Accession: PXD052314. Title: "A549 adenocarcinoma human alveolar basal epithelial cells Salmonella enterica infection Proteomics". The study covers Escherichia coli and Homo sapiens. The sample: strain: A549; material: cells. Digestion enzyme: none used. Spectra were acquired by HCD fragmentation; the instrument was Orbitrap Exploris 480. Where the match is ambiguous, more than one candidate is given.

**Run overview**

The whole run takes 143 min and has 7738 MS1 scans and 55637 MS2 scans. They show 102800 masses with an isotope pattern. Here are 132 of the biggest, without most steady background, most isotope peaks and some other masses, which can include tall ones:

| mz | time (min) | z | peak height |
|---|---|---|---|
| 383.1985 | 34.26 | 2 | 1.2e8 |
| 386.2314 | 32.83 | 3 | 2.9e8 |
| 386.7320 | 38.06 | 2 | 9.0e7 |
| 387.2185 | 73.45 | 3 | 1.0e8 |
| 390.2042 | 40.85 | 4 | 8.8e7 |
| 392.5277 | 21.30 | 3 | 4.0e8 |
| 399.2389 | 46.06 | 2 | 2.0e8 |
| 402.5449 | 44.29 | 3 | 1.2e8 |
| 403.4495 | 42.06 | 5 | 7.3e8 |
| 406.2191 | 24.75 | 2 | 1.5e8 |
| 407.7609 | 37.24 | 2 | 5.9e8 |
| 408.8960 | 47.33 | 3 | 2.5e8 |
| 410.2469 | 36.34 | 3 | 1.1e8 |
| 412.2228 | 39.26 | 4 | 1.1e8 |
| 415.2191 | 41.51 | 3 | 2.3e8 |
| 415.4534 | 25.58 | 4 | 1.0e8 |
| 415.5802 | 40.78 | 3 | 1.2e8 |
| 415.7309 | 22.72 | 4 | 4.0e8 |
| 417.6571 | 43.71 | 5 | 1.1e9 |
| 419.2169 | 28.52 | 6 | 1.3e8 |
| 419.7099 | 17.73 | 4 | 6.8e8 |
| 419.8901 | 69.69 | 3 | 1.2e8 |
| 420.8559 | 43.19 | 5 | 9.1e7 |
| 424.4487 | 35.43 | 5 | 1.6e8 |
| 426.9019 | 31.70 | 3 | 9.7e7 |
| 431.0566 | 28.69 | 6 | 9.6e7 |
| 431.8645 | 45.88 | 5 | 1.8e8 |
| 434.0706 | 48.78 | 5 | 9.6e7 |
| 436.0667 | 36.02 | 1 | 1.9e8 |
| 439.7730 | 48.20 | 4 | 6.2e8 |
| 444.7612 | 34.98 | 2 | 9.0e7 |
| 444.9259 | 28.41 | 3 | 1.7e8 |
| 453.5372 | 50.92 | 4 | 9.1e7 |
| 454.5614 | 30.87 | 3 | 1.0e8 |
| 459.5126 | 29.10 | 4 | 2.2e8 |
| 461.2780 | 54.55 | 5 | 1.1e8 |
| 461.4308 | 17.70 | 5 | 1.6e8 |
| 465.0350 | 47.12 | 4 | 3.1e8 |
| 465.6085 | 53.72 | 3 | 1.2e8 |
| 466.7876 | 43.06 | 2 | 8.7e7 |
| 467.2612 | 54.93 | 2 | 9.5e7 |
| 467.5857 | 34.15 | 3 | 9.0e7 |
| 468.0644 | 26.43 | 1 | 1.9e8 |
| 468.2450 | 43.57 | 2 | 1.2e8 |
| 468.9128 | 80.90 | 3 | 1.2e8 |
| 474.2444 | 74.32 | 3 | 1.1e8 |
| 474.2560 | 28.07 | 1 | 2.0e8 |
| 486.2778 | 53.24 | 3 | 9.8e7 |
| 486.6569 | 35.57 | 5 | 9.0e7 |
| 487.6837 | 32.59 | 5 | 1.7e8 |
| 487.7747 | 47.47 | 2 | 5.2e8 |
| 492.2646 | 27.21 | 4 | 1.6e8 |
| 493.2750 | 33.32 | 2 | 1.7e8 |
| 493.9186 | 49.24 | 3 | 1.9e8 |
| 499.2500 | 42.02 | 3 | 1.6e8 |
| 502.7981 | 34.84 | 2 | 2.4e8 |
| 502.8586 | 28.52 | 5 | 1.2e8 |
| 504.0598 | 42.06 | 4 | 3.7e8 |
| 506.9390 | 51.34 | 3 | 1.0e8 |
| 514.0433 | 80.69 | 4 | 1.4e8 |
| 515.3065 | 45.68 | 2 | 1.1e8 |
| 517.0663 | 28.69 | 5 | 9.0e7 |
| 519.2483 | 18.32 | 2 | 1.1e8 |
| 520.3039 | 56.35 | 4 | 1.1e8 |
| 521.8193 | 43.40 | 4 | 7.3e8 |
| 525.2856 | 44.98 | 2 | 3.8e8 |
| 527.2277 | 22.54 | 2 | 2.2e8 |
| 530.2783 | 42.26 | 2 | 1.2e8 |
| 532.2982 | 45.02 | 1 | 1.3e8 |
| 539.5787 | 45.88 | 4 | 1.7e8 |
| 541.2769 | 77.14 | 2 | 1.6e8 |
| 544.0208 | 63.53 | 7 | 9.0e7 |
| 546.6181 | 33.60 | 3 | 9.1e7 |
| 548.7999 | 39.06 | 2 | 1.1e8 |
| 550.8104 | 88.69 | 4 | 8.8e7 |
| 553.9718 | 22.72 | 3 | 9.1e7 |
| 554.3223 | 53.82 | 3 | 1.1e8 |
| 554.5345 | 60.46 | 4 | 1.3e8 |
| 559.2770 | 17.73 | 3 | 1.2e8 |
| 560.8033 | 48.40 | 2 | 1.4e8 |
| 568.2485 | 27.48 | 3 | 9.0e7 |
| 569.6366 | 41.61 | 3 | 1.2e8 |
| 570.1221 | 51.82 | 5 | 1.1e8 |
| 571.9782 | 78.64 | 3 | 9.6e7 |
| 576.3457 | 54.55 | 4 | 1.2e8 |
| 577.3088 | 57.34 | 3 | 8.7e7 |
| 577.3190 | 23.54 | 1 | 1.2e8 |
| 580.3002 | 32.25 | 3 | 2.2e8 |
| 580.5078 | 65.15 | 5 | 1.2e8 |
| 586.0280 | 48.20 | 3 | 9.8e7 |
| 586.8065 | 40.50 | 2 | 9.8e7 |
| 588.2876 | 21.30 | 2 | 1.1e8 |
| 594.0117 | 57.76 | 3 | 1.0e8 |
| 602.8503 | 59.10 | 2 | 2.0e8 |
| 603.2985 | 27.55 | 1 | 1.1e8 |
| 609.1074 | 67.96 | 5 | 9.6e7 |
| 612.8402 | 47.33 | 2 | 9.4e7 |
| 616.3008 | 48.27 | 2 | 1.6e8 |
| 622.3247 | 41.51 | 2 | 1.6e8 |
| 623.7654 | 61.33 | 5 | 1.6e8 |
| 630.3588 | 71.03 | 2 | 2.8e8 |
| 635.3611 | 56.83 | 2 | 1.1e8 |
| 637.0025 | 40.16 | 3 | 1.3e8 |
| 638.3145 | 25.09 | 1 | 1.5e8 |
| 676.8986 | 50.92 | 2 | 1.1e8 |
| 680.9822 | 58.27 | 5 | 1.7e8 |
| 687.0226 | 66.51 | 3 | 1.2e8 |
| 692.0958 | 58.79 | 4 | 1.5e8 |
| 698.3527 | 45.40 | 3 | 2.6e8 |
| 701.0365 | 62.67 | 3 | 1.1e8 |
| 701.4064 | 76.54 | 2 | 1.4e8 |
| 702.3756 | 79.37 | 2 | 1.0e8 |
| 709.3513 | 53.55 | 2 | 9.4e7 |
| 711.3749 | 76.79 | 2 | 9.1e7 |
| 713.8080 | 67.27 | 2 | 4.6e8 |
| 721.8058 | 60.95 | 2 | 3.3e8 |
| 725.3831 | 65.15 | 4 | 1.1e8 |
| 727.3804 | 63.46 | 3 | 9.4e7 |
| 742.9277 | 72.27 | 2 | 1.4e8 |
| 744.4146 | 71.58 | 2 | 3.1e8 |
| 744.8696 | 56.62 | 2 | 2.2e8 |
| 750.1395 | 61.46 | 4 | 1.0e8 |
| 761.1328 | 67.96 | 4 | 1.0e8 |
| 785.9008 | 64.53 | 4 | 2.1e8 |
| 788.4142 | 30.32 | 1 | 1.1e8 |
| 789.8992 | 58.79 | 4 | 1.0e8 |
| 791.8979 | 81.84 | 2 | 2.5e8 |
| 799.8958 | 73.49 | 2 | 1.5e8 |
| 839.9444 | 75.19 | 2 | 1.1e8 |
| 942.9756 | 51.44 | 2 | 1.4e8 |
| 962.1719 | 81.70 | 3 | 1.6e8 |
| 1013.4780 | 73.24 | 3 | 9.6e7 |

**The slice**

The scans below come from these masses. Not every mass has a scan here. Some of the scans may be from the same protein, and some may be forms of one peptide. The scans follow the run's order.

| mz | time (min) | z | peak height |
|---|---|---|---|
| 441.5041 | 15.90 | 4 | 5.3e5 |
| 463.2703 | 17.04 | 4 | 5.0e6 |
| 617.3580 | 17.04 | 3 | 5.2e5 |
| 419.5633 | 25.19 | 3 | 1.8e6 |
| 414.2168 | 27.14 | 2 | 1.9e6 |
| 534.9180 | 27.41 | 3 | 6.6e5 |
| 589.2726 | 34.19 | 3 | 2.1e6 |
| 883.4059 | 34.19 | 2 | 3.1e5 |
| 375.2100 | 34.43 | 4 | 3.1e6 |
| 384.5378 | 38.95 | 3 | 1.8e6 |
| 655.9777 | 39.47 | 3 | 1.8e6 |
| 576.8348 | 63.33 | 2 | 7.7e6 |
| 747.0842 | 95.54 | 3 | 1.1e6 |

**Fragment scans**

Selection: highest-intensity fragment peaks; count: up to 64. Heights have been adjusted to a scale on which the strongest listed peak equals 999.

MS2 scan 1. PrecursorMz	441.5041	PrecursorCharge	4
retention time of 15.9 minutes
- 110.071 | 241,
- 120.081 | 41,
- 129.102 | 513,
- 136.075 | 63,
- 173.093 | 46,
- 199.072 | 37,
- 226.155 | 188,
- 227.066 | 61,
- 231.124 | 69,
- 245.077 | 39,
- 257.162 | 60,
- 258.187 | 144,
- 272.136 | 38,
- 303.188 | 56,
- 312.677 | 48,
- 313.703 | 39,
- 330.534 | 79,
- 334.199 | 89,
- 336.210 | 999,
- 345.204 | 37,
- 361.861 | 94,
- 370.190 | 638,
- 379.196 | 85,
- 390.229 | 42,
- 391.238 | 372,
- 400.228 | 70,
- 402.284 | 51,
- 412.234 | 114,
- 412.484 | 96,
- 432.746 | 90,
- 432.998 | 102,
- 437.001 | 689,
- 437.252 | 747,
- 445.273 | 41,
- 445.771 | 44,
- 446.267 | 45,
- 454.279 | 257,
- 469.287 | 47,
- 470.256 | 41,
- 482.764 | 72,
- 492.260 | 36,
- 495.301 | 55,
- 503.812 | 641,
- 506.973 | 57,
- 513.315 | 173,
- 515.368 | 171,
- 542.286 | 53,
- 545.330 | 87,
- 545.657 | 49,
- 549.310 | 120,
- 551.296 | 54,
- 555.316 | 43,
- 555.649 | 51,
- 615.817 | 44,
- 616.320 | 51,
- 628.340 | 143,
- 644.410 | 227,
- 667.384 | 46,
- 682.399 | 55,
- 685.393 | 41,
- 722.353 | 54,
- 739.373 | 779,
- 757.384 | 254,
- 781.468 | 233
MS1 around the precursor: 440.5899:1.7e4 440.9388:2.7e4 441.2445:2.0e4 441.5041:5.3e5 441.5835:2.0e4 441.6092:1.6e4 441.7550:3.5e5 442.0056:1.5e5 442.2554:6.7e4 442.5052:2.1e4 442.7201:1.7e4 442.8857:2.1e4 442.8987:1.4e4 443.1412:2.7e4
Suggested sequence: EDIKRDPKHEIRKV
Match confidence: 99%
Alternative assignments: none close
Source protein: Sulfotransferase 1C2 (SULT1C2, O00338)
Annotation:
y8^3: 336.21
b6-H2O: 739.37
parent-NH3^4: 437.25
parent-H2O^4: 437.00
y8^2: 503.81
b6-H2O^2: 370.19
y6^2: 391.24
b6: 757.38
imm(H): 110.07
y6: 781.47
y5: 644.41
internal-PK: 226.16
internal-DIKR: 513.32
y4: 515.37
y4^2: 258.19
b13^3: 549.31
b6^2: 379.20
b8-H2O^2: 482.76
internal-KRD: 400.23
b2-H2O: 227.07
y8-NH3^2: 495.30
b9-H2O^2: 551.30
y3: 402.28
b10-H2O^2+i: 616.32
b5-H2O^2: 312.68
y11^3: 469.29
b10-H2O^2: 615.82
y5-H2O^2: 313.70
b2: 245.08
internal-RD: 272.14
internal-PKHE: 492.26

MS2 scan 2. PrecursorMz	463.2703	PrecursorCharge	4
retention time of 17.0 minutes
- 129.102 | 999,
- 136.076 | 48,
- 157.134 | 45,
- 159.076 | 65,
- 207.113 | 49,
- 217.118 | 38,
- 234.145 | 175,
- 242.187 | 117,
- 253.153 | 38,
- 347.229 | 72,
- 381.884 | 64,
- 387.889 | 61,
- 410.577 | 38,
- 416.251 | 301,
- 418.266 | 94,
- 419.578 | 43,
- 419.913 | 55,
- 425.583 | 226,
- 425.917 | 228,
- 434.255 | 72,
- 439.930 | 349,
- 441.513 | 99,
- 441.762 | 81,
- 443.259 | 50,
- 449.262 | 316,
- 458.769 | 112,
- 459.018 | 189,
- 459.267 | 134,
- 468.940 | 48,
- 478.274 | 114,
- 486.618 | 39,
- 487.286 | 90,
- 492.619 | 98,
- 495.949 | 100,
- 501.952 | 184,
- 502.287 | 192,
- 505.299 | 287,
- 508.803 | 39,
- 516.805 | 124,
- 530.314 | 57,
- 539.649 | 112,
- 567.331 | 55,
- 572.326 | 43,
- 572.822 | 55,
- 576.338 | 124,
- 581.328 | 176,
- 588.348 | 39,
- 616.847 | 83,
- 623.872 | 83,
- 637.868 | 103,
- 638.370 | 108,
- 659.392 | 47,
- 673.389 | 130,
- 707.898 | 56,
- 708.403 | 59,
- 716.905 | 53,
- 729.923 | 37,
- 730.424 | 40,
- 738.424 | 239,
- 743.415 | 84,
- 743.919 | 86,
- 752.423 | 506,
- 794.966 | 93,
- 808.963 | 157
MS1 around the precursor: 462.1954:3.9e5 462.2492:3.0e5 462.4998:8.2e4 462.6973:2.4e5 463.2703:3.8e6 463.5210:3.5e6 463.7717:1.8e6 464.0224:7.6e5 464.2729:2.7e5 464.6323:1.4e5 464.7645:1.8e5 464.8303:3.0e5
Suggested sequence: AYQRRTKKELASALKS
Match confidence: 99%
Alternative assignments: none close
Source protein: Annexin A2 (ANXA2, P07355)
Annotation:
b13^2: 752.42
b11^3: 449.26
y5: 505.30
b10^3+i: 425.92
b10^3: 425.58
b13^3+i: 502.29
parent-NH3^4: 459.02
b13^3: 501.95
b9^2: 581.33
y2: 234.15
b14^2: 808.96
parent-NH3^4+i: 459.27
b11^2: 673.39
b8^2: 516.81
y6: 576.34
internal-LK: 242.19
b12^3: 478.27
b14^3: 539.65
parent-H2O^4: 458.77
b10^2+i: 638.37
b10^2: 637.87
y4: 418.27
y5-H2O: 487.29
b13-H2O^2+i: 743.92
b13-H2O^2: 743.42
y3: 347.23
internal-AS: 159.08
b9^3: 387.89
b12-H2O^2+i: 708.40
b12-H2O^2: 707.90
b9-H2O^2+i: 572.82
b12^2: 716.91
a2: 207.11
imm(Y): 136.08
b9-H2O^2: 572.33
y11^2: 588.35
y5^2: 253.15
y2-NH3: 217.12

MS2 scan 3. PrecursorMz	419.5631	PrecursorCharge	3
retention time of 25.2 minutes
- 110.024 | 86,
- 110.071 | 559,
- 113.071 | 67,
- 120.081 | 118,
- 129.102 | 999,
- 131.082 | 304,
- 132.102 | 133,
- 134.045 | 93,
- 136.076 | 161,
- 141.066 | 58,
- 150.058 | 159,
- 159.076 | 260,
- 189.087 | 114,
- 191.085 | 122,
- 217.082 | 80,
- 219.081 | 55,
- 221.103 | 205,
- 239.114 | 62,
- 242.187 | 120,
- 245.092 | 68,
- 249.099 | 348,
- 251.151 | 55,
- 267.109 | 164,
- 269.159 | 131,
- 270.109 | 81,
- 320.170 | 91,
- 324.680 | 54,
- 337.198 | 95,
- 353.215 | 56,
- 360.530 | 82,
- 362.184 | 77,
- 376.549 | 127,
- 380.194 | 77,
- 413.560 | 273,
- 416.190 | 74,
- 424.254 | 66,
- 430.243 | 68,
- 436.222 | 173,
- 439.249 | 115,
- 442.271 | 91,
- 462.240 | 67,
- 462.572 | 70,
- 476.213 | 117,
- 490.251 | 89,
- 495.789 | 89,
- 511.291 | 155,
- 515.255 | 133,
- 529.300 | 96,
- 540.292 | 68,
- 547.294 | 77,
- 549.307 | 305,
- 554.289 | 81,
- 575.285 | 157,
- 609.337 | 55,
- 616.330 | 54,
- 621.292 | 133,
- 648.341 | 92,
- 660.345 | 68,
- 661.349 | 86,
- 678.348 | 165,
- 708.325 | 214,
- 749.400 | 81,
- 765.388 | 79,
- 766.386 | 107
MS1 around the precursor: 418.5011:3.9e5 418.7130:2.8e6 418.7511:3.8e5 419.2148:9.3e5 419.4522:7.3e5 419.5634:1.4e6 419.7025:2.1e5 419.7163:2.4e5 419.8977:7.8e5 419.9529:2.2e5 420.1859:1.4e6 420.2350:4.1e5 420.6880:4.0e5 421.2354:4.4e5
Suggested sequence: EHIKTHELHL
Match confidence: 99%
Alternative assignments: none close
Source protein: Tyrosine-protein kinase CSK (CSK, P41240)
Annotation:
imm(H): 110.07
b2-H2O: 249.10
parent-H2O^3: 413.56
b2: 267.11
y4: 511.29
y1: 132.10
y2: 269.16
y9^3: 376.55
y7^2: 439.25
y5: 648.34
y8^2: 495.79
b9-H2O^2: 554.29
y6: 749.40
b3-H2O: 362.18
b3: 380.19
y7-H2O^2: 430.24
a2: 239.11
b5: 609.34
y2-H2O: 251.15
y5^2: 324.68

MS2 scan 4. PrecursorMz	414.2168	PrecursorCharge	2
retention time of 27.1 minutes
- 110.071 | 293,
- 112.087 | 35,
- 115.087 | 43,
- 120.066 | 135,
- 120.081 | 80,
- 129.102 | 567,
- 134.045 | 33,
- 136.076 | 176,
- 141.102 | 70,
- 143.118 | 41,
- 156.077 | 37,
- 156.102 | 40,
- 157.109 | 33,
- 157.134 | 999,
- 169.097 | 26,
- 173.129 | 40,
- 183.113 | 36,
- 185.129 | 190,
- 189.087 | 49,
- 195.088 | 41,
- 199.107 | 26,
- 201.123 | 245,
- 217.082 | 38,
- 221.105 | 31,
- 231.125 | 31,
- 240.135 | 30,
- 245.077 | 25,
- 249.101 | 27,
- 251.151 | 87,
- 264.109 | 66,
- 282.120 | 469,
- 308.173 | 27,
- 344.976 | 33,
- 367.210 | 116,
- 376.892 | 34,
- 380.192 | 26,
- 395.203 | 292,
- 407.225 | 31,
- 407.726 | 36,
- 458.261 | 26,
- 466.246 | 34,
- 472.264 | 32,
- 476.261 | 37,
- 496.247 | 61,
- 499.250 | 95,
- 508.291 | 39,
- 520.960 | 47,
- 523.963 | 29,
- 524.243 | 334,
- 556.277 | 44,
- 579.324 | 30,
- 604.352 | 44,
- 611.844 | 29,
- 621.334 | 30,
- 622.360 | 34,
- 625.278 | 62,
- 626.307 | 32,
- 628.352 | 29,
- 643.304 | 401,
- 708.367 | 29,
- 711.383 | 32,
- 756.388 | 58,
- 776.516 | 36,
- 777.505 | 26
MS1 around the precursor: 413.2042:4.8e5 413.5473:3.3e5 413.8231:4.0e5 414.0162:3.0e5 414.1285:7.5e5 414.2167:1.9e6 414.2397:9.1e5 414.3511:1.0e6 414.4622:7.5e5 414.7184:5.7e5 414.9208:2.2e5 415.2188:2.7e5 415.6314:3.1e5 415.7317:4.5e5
Suggested sequence: ALSGHLET
Match confidence: 99%
Alternative assignments: none close
Source protein: Annexin A2 (ANXA2, P07355) (or a close relative)
Annotation:
a2: 157.13
internal-SGH: 282.12
y6: 643.30
imm(H): 110.07
internal-LSGH: 395.20
b2: 185.13
y1: 120.07
y4: 499.25
internal-SGH-H2O: 264.11
y7: 756.39
y5: 556.28
b6: 579.32
b7: 708.37
internal-GHL: 308.17
internal-HLE: 380.19

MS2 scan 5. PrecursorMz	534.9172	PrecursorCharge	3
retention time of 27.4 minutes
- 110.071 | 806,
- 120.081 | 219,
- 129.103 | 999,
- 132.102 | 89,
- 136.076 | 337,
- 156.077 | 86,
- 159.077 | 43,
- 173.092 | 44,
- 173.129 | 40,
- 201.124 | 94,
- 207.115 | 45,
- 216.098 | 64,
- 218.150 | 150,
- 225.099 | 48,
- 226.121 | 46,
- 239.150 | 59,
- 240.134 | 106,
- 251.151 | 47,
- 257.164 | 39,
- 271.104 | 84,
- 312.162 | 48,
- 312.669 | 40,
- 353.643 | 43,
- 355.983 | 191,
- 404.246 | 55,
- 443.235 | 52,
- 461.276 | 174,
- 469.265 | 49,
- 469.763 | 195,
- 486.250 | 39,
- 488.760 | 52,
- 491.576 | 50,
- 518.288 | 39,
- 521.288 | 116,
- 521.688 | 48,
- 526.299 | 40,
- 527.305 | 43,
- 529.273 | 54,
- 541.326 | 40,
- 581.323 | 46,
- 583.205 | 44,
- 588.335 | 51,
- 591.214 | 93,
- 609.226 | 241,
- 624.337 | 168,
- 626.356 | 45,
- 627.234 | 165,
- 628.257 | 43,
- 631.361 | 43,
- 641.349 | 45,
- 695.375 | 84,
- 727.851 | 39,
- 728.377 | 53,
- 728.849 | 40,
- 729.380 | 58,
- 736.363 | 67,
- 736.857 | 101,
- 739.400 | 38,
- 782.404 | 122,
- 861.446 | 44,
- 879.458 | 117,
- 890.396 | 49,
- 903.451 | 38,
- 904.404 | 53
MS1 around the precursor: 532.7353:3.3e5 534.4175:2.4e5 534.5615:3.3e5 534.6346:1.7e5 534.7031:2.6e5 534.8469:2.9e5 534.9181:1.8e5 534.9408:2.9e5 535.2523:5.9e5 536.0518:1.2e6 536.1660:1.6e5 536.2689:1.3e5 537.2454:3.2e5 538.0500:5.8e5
Suggested sequence: EGDHSTPPSAYGSVKA
Match confidence: 99%
Alternative assignments: none close
Source protein: Annexin A2 (ANXA2, P07355) (or a close relative)
Annotation:
imm(H): 110.07
imm(Y): 136.08
b6-H2O: 609.23
y5: 461.28
y6: 624.34
b6: 627.23
y2: 218.15
y8: 782.40
y9: 879.46
y2-NH3: 201.12
y7: 695.38
y4: 404.25
y10^2: 488.76
internal-HS: 225.10
y9-H2O: 861.45
b7-H2O^2: 353.64
a2: 159.08
y6^2: 312.67
y15-NH3^2: 728.85

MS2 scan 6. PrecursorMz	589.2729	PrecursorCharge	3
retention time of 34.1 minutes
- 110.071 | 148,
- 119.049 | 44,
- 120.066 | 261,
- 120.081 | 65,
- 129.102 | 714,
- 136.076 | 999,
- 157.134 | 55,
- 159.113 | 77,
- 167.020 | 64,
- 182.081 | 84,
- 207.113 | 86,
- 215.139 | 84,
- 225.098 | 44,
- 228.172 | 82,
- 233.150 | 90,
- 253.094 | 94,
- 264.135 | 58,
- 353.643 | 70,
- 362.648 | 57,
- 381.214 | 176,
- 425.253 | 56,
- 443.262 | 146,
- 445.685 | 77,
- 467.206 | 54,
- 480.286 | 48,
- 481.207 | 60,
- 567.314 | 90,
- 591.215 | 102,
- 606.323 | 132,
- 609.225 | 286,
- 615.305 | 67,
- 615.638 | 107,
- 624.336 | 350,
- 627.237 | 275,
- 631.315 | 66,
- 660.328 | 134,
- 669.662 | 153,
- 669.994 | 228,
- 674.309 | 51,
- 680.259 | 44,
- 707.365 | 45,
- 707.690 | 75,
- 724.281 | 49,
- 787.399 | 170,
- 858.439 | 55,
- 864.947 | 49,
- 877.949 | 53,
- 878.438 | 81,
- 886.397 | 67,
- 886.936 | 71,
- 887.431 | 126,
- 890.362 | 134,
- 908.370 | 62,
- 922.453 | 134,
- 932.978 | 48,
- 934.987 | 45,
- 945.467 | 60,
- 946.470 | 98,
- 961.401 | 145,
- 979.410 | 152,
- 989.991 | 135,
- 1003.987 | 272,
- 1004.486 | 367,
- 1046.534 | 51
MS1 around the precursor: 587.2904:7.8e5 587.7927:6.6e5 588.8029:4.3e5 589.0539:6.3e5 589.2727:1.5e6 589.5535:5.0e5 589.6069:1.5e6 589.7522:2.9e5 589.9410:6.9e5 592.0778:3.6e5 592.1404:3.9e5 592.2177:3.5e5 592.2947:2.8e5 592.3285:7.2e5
Compared with scan 5, this peptide measures about 163.07 Da heavier. Shared peaks include scan 5's b6. Shifted by that mass: scan 5's y2 to 381.21 (y3 here), y4 to 567.31 (y5 here), y5 to 624.34 (y6 here), y6 to 787.40 (y7 here), y7 to 858.44 (y8 here).
Suggested sequence: EGDHSTPPSAYGSVKAY
Match confidence: 99%
Alternative assignments: none close
Source protein: Annexin A2 (ANXA2, P07355) (or a close relative)
Annotation:
imm(Y): 136.08
y6: 624.34
b6-H2O: 609.23
b6: 627.24
y3: 381.21
y7: 787.40
b10: 979.41
imm(H): 110.07
b10-H2O: 961.40
b9-H2O: 890.36
y6-H2O: 606.32
internal-DH: 253.09
y5: 567.31
y1: 182.08
internal-VK: 228.17
b9-H2O^2: 445.69
b7-H2O^2: 353.64
b9: 908.37
y9: 945.47
b10-H2O^2: 481.21
b7^2: 362.65
y8: 858.44
y4: 480.29
internal-HS: 225.10

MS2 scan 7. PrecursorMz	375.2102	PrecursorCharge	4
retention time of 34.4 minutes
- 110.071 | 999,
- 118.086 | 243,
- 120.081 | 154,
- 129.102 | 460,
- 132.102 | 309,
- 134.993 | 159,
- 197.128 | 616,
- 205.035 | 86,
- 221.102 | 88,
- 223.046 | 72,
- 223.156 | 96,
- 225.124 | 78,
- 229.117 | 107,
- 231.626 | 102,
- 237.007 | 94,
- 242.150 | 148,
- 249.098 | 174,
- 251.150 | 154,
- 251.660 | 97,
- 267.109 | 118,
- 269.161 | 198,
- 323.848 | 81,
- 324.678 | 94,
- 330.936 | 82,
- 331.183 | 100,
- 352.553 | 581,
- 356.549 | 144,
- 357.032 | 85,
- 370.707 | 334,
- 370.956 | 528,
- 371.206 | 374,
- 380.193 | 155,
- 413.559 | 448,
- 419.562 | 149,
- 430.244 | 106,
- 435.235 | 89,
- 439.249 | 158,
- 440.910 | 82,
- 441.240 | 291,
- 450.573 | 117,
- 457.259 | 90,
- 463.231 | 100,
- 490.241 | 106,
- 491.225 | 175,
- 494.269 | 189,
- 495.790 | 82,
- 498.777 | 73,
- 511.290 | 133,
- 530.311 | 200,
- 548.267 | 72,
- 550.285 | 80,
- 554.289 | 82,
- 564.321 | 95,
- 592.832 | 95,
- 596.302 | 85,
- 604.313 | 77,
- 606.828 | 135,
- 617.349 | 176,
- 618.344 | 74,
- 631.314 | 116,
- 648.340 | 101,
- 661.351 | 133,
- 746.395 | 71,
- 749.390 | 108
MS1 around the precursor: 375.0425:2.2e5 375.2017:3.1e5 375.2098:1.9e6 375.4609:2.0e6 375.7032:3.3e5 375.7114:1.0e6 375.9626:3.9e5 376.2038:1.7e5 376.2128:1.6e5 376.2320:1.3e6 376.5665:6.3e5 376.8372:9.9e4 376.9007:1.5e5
Against scan 3, the neutral mass is about 241.14 Da heavier. The peaks in common include that scan's y1, y2, y4, y5, y5^2, y6, y7^2 and y8^2.
Suggested sequence: QLEHIKTHELHL
Match confidence: 99%
Alternative assignments: none close
Source protein: Tyrosine-protein kinase CSK (CSK, P41240)
Annotation:
imm(H): 110.07
parent-NH3^4: 370.96
parent-NH3^4+i: 371.21
parent-H2O^4: 370.71
y1: 132.10
y2: 269.16
b8^2: 494.27
b4-NH3: 491.23
y7^2: 439.25
internal-LEH: 380.19
y2-H2O: 251.15
y10^3: 419.56
b2: 242.15
b10-NH3^2: 606.83
y4: 511.29
y6: 749.39
y7-H2O^2: 430.24
b4-H2O: 490.24
y5: 648.34
y9^2: 564.32
y5^2: 324.68
y11^3: 457.26
y8^2: 495.79
b9-NH3^2: 550.29
b2-NH3: 225.12
b5-NH3: 604.31

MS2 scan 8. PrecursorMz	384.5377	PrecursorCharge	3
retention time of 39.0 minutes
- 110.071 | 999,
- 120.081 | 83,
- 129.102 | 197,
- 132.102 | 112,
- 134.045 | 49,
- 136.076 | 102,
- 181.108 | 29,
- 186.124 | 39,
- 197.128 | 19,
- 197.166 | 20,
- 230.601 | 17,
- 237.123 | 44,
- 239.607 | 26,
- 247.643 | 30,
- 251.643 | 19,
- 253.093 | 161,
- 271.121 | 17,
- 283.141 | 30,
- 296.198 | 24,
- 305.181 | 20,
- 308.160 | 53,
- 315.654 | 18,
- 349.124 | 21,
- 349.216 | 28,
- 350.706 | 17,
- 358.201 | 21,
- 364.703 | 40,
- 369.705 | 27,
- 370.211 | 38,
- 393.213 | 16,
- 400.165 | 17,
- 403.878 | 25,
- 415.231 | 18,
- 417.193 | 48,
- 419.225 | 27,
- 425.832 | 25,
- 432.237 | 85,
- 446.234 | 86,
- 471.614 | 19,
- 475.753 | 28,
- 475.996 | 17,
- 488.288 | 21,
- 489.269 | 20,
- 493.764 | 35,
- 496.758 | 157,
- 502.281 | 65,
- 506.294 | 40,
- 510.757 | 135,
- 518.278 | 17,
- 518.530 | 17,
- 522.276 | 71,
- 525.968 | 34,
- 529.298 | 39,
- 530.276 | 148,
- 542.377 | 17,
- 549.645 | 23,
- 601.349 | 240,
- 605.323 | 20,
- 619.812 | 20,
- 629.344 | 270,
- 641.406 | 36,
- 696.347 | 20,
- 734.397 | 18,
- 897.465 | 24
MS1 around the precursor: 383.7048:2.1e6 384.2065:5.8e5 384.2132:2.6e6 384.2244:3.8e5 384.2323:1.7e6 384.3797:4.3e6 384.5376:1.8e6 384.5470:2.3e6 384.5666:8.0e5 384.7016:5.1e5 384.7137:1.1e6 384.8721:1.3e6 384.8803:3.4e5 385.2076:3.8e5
Suggested sequence: no confident match

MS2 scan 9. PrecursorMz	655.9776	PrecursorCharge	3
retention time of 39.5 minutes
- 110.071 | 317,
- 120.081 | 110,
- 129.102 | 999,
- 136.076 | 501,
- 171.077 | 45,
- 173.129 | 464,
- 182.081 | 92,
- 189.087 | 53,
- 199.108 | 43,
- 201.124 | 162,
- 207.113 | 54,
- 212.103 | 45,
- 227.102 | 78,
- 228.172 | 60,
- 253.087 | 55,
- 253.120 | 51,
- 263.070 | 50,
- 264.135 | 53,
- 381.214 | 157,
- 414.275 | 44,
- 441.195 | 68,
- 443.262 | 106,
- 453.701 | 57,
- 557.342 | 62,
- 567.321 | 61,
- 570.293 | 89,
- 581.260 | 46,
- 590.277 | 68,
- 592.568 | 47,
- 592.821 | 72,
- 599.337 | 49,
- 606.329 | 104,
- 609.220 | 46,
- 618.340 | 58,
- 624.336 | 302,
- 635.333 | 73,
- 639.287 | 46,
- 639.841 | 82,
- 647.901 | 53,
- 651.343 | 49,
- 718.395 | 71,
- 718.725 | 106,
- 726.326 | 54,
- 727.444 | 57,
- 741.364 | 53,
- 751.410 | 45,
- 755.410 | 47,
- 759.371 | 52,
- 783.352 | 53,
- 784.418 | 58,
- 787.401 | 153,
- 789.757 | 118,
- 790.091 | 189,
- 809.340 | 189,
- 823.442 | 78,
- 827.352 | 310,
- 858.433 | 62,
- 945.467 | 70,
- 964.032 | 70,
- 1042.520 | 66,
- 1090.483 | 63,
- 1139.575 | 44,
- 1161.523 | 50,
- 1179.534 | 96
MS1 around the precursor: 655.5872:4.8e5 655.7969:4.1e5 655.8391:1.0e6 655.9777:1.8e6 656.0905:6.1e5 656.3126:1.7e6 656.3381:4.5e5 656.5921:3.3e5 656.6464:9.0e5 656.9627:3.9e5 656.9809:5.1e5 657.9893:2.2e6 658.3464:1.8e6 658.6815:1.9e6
Relative to scan 6, this peptide measures about 200.11 Da heavier. Recurring here: that scan's y1, y3, y5, y6, y7, y8 and y9. Moved by the same mass: scan 6's b6 to 827.35 (b8 here), b10 to 1179.53 (b12 here).
Suggested sequence: SLEGDHSTPPSAYGSVKAY
Match confidence: 99%
Alternative assignments: none close
Source protein: Annexin A2 (ANXA2, P07355) (or a close relative)
Annotation:
imm(Y): 136.08
a2: 173.13
imm(H): 110.07
b8: 827.35
y6: 624.34
b8-H2O: 809.34
b2: 201.12
y3: 381.21
y7: 787.40
y6-H2O: 606.33
b12: 1179.53
y1: 182.08
y11^2: 570.29
y9: 945.47
y10: 1042.52
b11-H2O: 1090.48
y8: 858.43
y5: 567.32
internal-VK: 228.17
b9-H2O^2: 453.70
internal-ST: 189.09
y2: 253.12
b12-H2O: 1161.52
b12-H2O^2: 581.26
internal-ST-H2O: 171.08
y11: 1139.58
internal-TP: 199.11

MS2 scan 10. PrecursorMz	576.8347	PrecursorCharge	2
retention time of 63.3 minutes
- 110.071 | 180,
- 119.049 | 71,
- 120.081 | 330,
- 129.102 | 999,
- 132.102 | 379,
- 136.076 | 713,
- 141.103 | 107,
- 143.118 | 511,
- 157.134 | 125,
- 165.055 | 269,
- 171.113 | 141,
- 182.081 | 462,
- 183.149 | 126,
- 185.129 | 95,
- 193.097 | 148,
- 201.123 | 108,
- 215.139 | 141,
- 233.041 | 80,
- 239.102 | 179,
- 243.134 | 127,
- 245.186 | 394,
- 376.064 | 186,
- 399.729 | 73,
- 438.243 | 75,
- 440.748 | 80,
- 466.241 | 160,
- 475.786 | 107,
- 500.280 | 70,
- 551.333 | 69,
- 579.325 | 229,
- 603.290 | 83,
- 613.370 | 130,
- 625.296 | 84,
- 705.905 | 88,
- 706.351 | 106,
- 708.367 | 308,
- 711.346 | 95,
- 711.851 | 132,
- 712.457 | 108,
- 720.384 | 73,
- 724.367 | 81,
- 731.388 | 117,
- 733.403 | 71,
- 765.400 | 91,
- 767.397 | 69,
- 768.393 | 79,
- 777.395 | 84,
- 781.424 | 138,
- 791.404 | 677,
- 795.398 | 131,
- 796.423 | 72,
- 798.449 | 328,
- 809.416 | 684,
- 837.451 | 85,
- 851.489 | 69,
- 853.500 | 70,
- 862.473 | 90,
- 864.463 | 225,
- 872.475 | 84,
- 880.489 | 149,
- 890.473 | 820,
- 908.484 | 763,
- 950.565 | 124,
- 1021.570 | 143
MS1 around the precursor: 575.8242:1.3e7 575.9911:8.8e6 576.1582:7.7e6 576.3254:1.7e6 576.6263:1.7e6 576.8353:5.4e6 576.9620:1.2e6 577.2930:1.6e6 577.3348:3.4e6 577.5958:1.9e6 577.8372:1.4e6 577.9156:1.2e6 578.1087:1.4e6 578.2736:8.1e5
Against scan 4, the neutral mass is about 325.24 Da heavier. Recurring here: scan 4's b2, b6 and b7.
Suggested sequence: ALSGHLETVIL
Match confidence: 99%
Alternative assignments: none close
Source protein: Annexin A2 (ANXA2, P07355) (or a close relative)
Annotation:
b9-H2O: 890.47
b9: 908.48
b8: 809.42
b8-H2O: 791.40
y2: 245.19
y1: 132.10
b7: 708.37
b6: 579.33
imm(H): 110.07
b5: 466.24
a9: 880.49
b10: 1021.57
a8: 781.42
a2: 157.13
b2: 185.13
a5: 438.24
a6: 551.33

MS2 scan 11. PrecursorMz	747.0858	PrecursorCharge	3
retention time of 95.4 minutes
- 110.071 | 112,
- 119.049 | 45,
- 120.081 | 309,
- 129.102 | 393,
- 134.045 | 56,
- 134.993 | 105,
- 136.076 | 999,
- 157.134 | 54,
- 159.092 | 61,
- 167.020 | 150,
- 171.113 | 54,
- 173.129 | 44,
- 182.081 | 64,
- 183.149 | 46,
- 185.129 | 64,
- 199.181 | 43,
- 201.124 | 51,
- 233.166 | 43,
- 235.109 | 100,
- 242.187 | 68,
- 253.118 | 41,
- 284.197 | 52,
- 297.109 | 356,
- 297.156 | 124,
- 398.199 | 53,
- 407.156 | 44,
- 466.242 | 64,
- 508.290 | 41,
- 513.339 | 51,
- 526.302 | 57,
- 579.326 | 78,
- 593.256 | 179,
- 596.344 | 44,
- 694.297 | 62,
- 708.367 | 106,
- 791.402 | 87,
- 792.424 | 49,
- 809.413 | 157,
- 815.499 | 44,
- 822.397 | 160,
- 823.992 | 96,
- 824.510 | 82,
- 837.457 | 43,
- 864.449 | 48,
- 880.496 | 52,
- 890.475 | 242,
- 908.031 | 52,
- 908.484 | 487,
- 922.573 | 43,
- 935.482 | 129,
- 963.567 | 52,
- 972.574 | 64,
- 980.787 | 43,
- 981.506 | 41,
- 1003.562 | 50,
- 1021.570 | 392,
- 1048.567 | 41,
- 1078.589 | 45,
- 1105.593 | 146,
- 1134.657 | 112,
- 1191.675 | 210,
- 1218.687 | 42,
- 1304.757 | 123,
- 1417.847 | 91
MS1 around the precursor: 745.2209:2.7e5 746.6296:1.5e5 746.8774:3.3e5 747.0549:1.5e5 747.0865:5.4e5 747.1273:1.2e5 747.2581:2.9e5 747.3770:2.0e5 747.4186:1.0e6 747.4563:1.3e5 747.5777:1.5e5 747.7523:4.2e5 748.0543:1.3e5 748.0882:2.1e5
Against scan 10, this peptide measures about 1086.58 Da heavier. Shared peaks include scan 10's b2, b5, b6, b7, b8, b9 and b10. Moved by the same mass: scan 10's y1 to 1218.69 (y11 here).
Suggested sequence: ALSGHLETVILGLLKTPAQYD
Match confidence: 99%
Alternative assignments: none close
Source protein: Annexin A2 (ANXA2, P07355) (or a close relative)
Annotation:
imm(Y): 136.08
b9: 908.48
b10: 1021.57
y2: 297.11
b9-H2O: 890.48
b12: 1191.68
y5: 593.26
y7: 822.40
b8: 809.41
y10: 1105.59
y8: 935.48
internal-PAQ: 297.16
b13: 1304.76
imm(H): 110.07
b11: 1134.66
b7: 708.37
b16^2: 823.99
b14: 1417.85
b8-H2O: 791.40
b6: 579.33
internal-LK: 242.19
b5: 466.24
b2: 185.13
y6: 694.30
y1: 134.05
a2: 157.13
internal-LG: 171.11
b19-NH3^2: 963.57
a9: 880.50
internal-ILG: 284.20
b18^2: 908.03
internal-LS: 201.12
b10-H2O: 1003.56
y3-H2O: 407.16
internal-LS-CO: 173.13
b12^2: 596.34
y11: 1218.69
y9: 1048.57

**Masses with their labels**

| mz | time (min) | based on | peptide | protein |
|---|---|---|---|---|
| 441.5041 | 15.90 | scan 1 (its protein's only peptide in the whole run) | EDIKRDPKHEIRKV | SULT1C2 (rests on one peptide) |
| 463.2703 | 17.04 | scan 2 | AYQRRTKKELASALKS | ANXA2 |
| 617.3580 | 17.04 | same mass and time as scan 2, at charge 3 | AYQRRTKKELASALKS | ANXA2 |
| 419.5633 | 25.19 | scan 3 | EHIKTHELHL | CSK |
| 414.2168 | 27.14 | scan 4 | ALSGHLET | ANXA2 (or a close relative) |
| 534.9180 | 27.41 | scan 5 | EGDHSTPPSAYGSVKA | ANXA2 (or a close relative) |
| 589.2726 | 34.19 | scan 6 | EGDHSTPPSAYGSVKAY | ANXA2 (or a close relative) |
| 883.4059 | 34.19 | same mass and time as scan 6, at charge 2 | EGDHSTPPSAYGSVKAY | ANXA2 (or a close relative) |
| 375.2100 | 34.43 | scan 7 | QLEHIKTHELHL | CSK |
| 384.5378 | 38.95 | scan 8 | unknown | - |
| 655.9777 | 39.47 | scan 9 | SLEGDHSTPPSAYGSVKAY | ANXA2 (or a close relative) |
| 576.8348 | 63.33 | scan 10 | ALSGHLETVIL | ANXA2 (or a close relative) |
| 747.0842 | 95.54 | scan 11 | ALSGHLETVILGLLKTPAQYD | ANXA2 (or a close relative) |

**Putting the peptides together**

- Scans 2, 4, 5, 6, 9, 10 and 11: 7 peptides of Annexin A2 (ANXA2, P07355). These scans cover residues 12-30 and 74-110 of its 339 residues. 6 of the peptides could also come from a close relative.
- Scans 3 and 7: 2 peptides of Tyrosine-protein kinase CSK (CSK, P41240). These scans cover residues 439-450 of its 450 residues.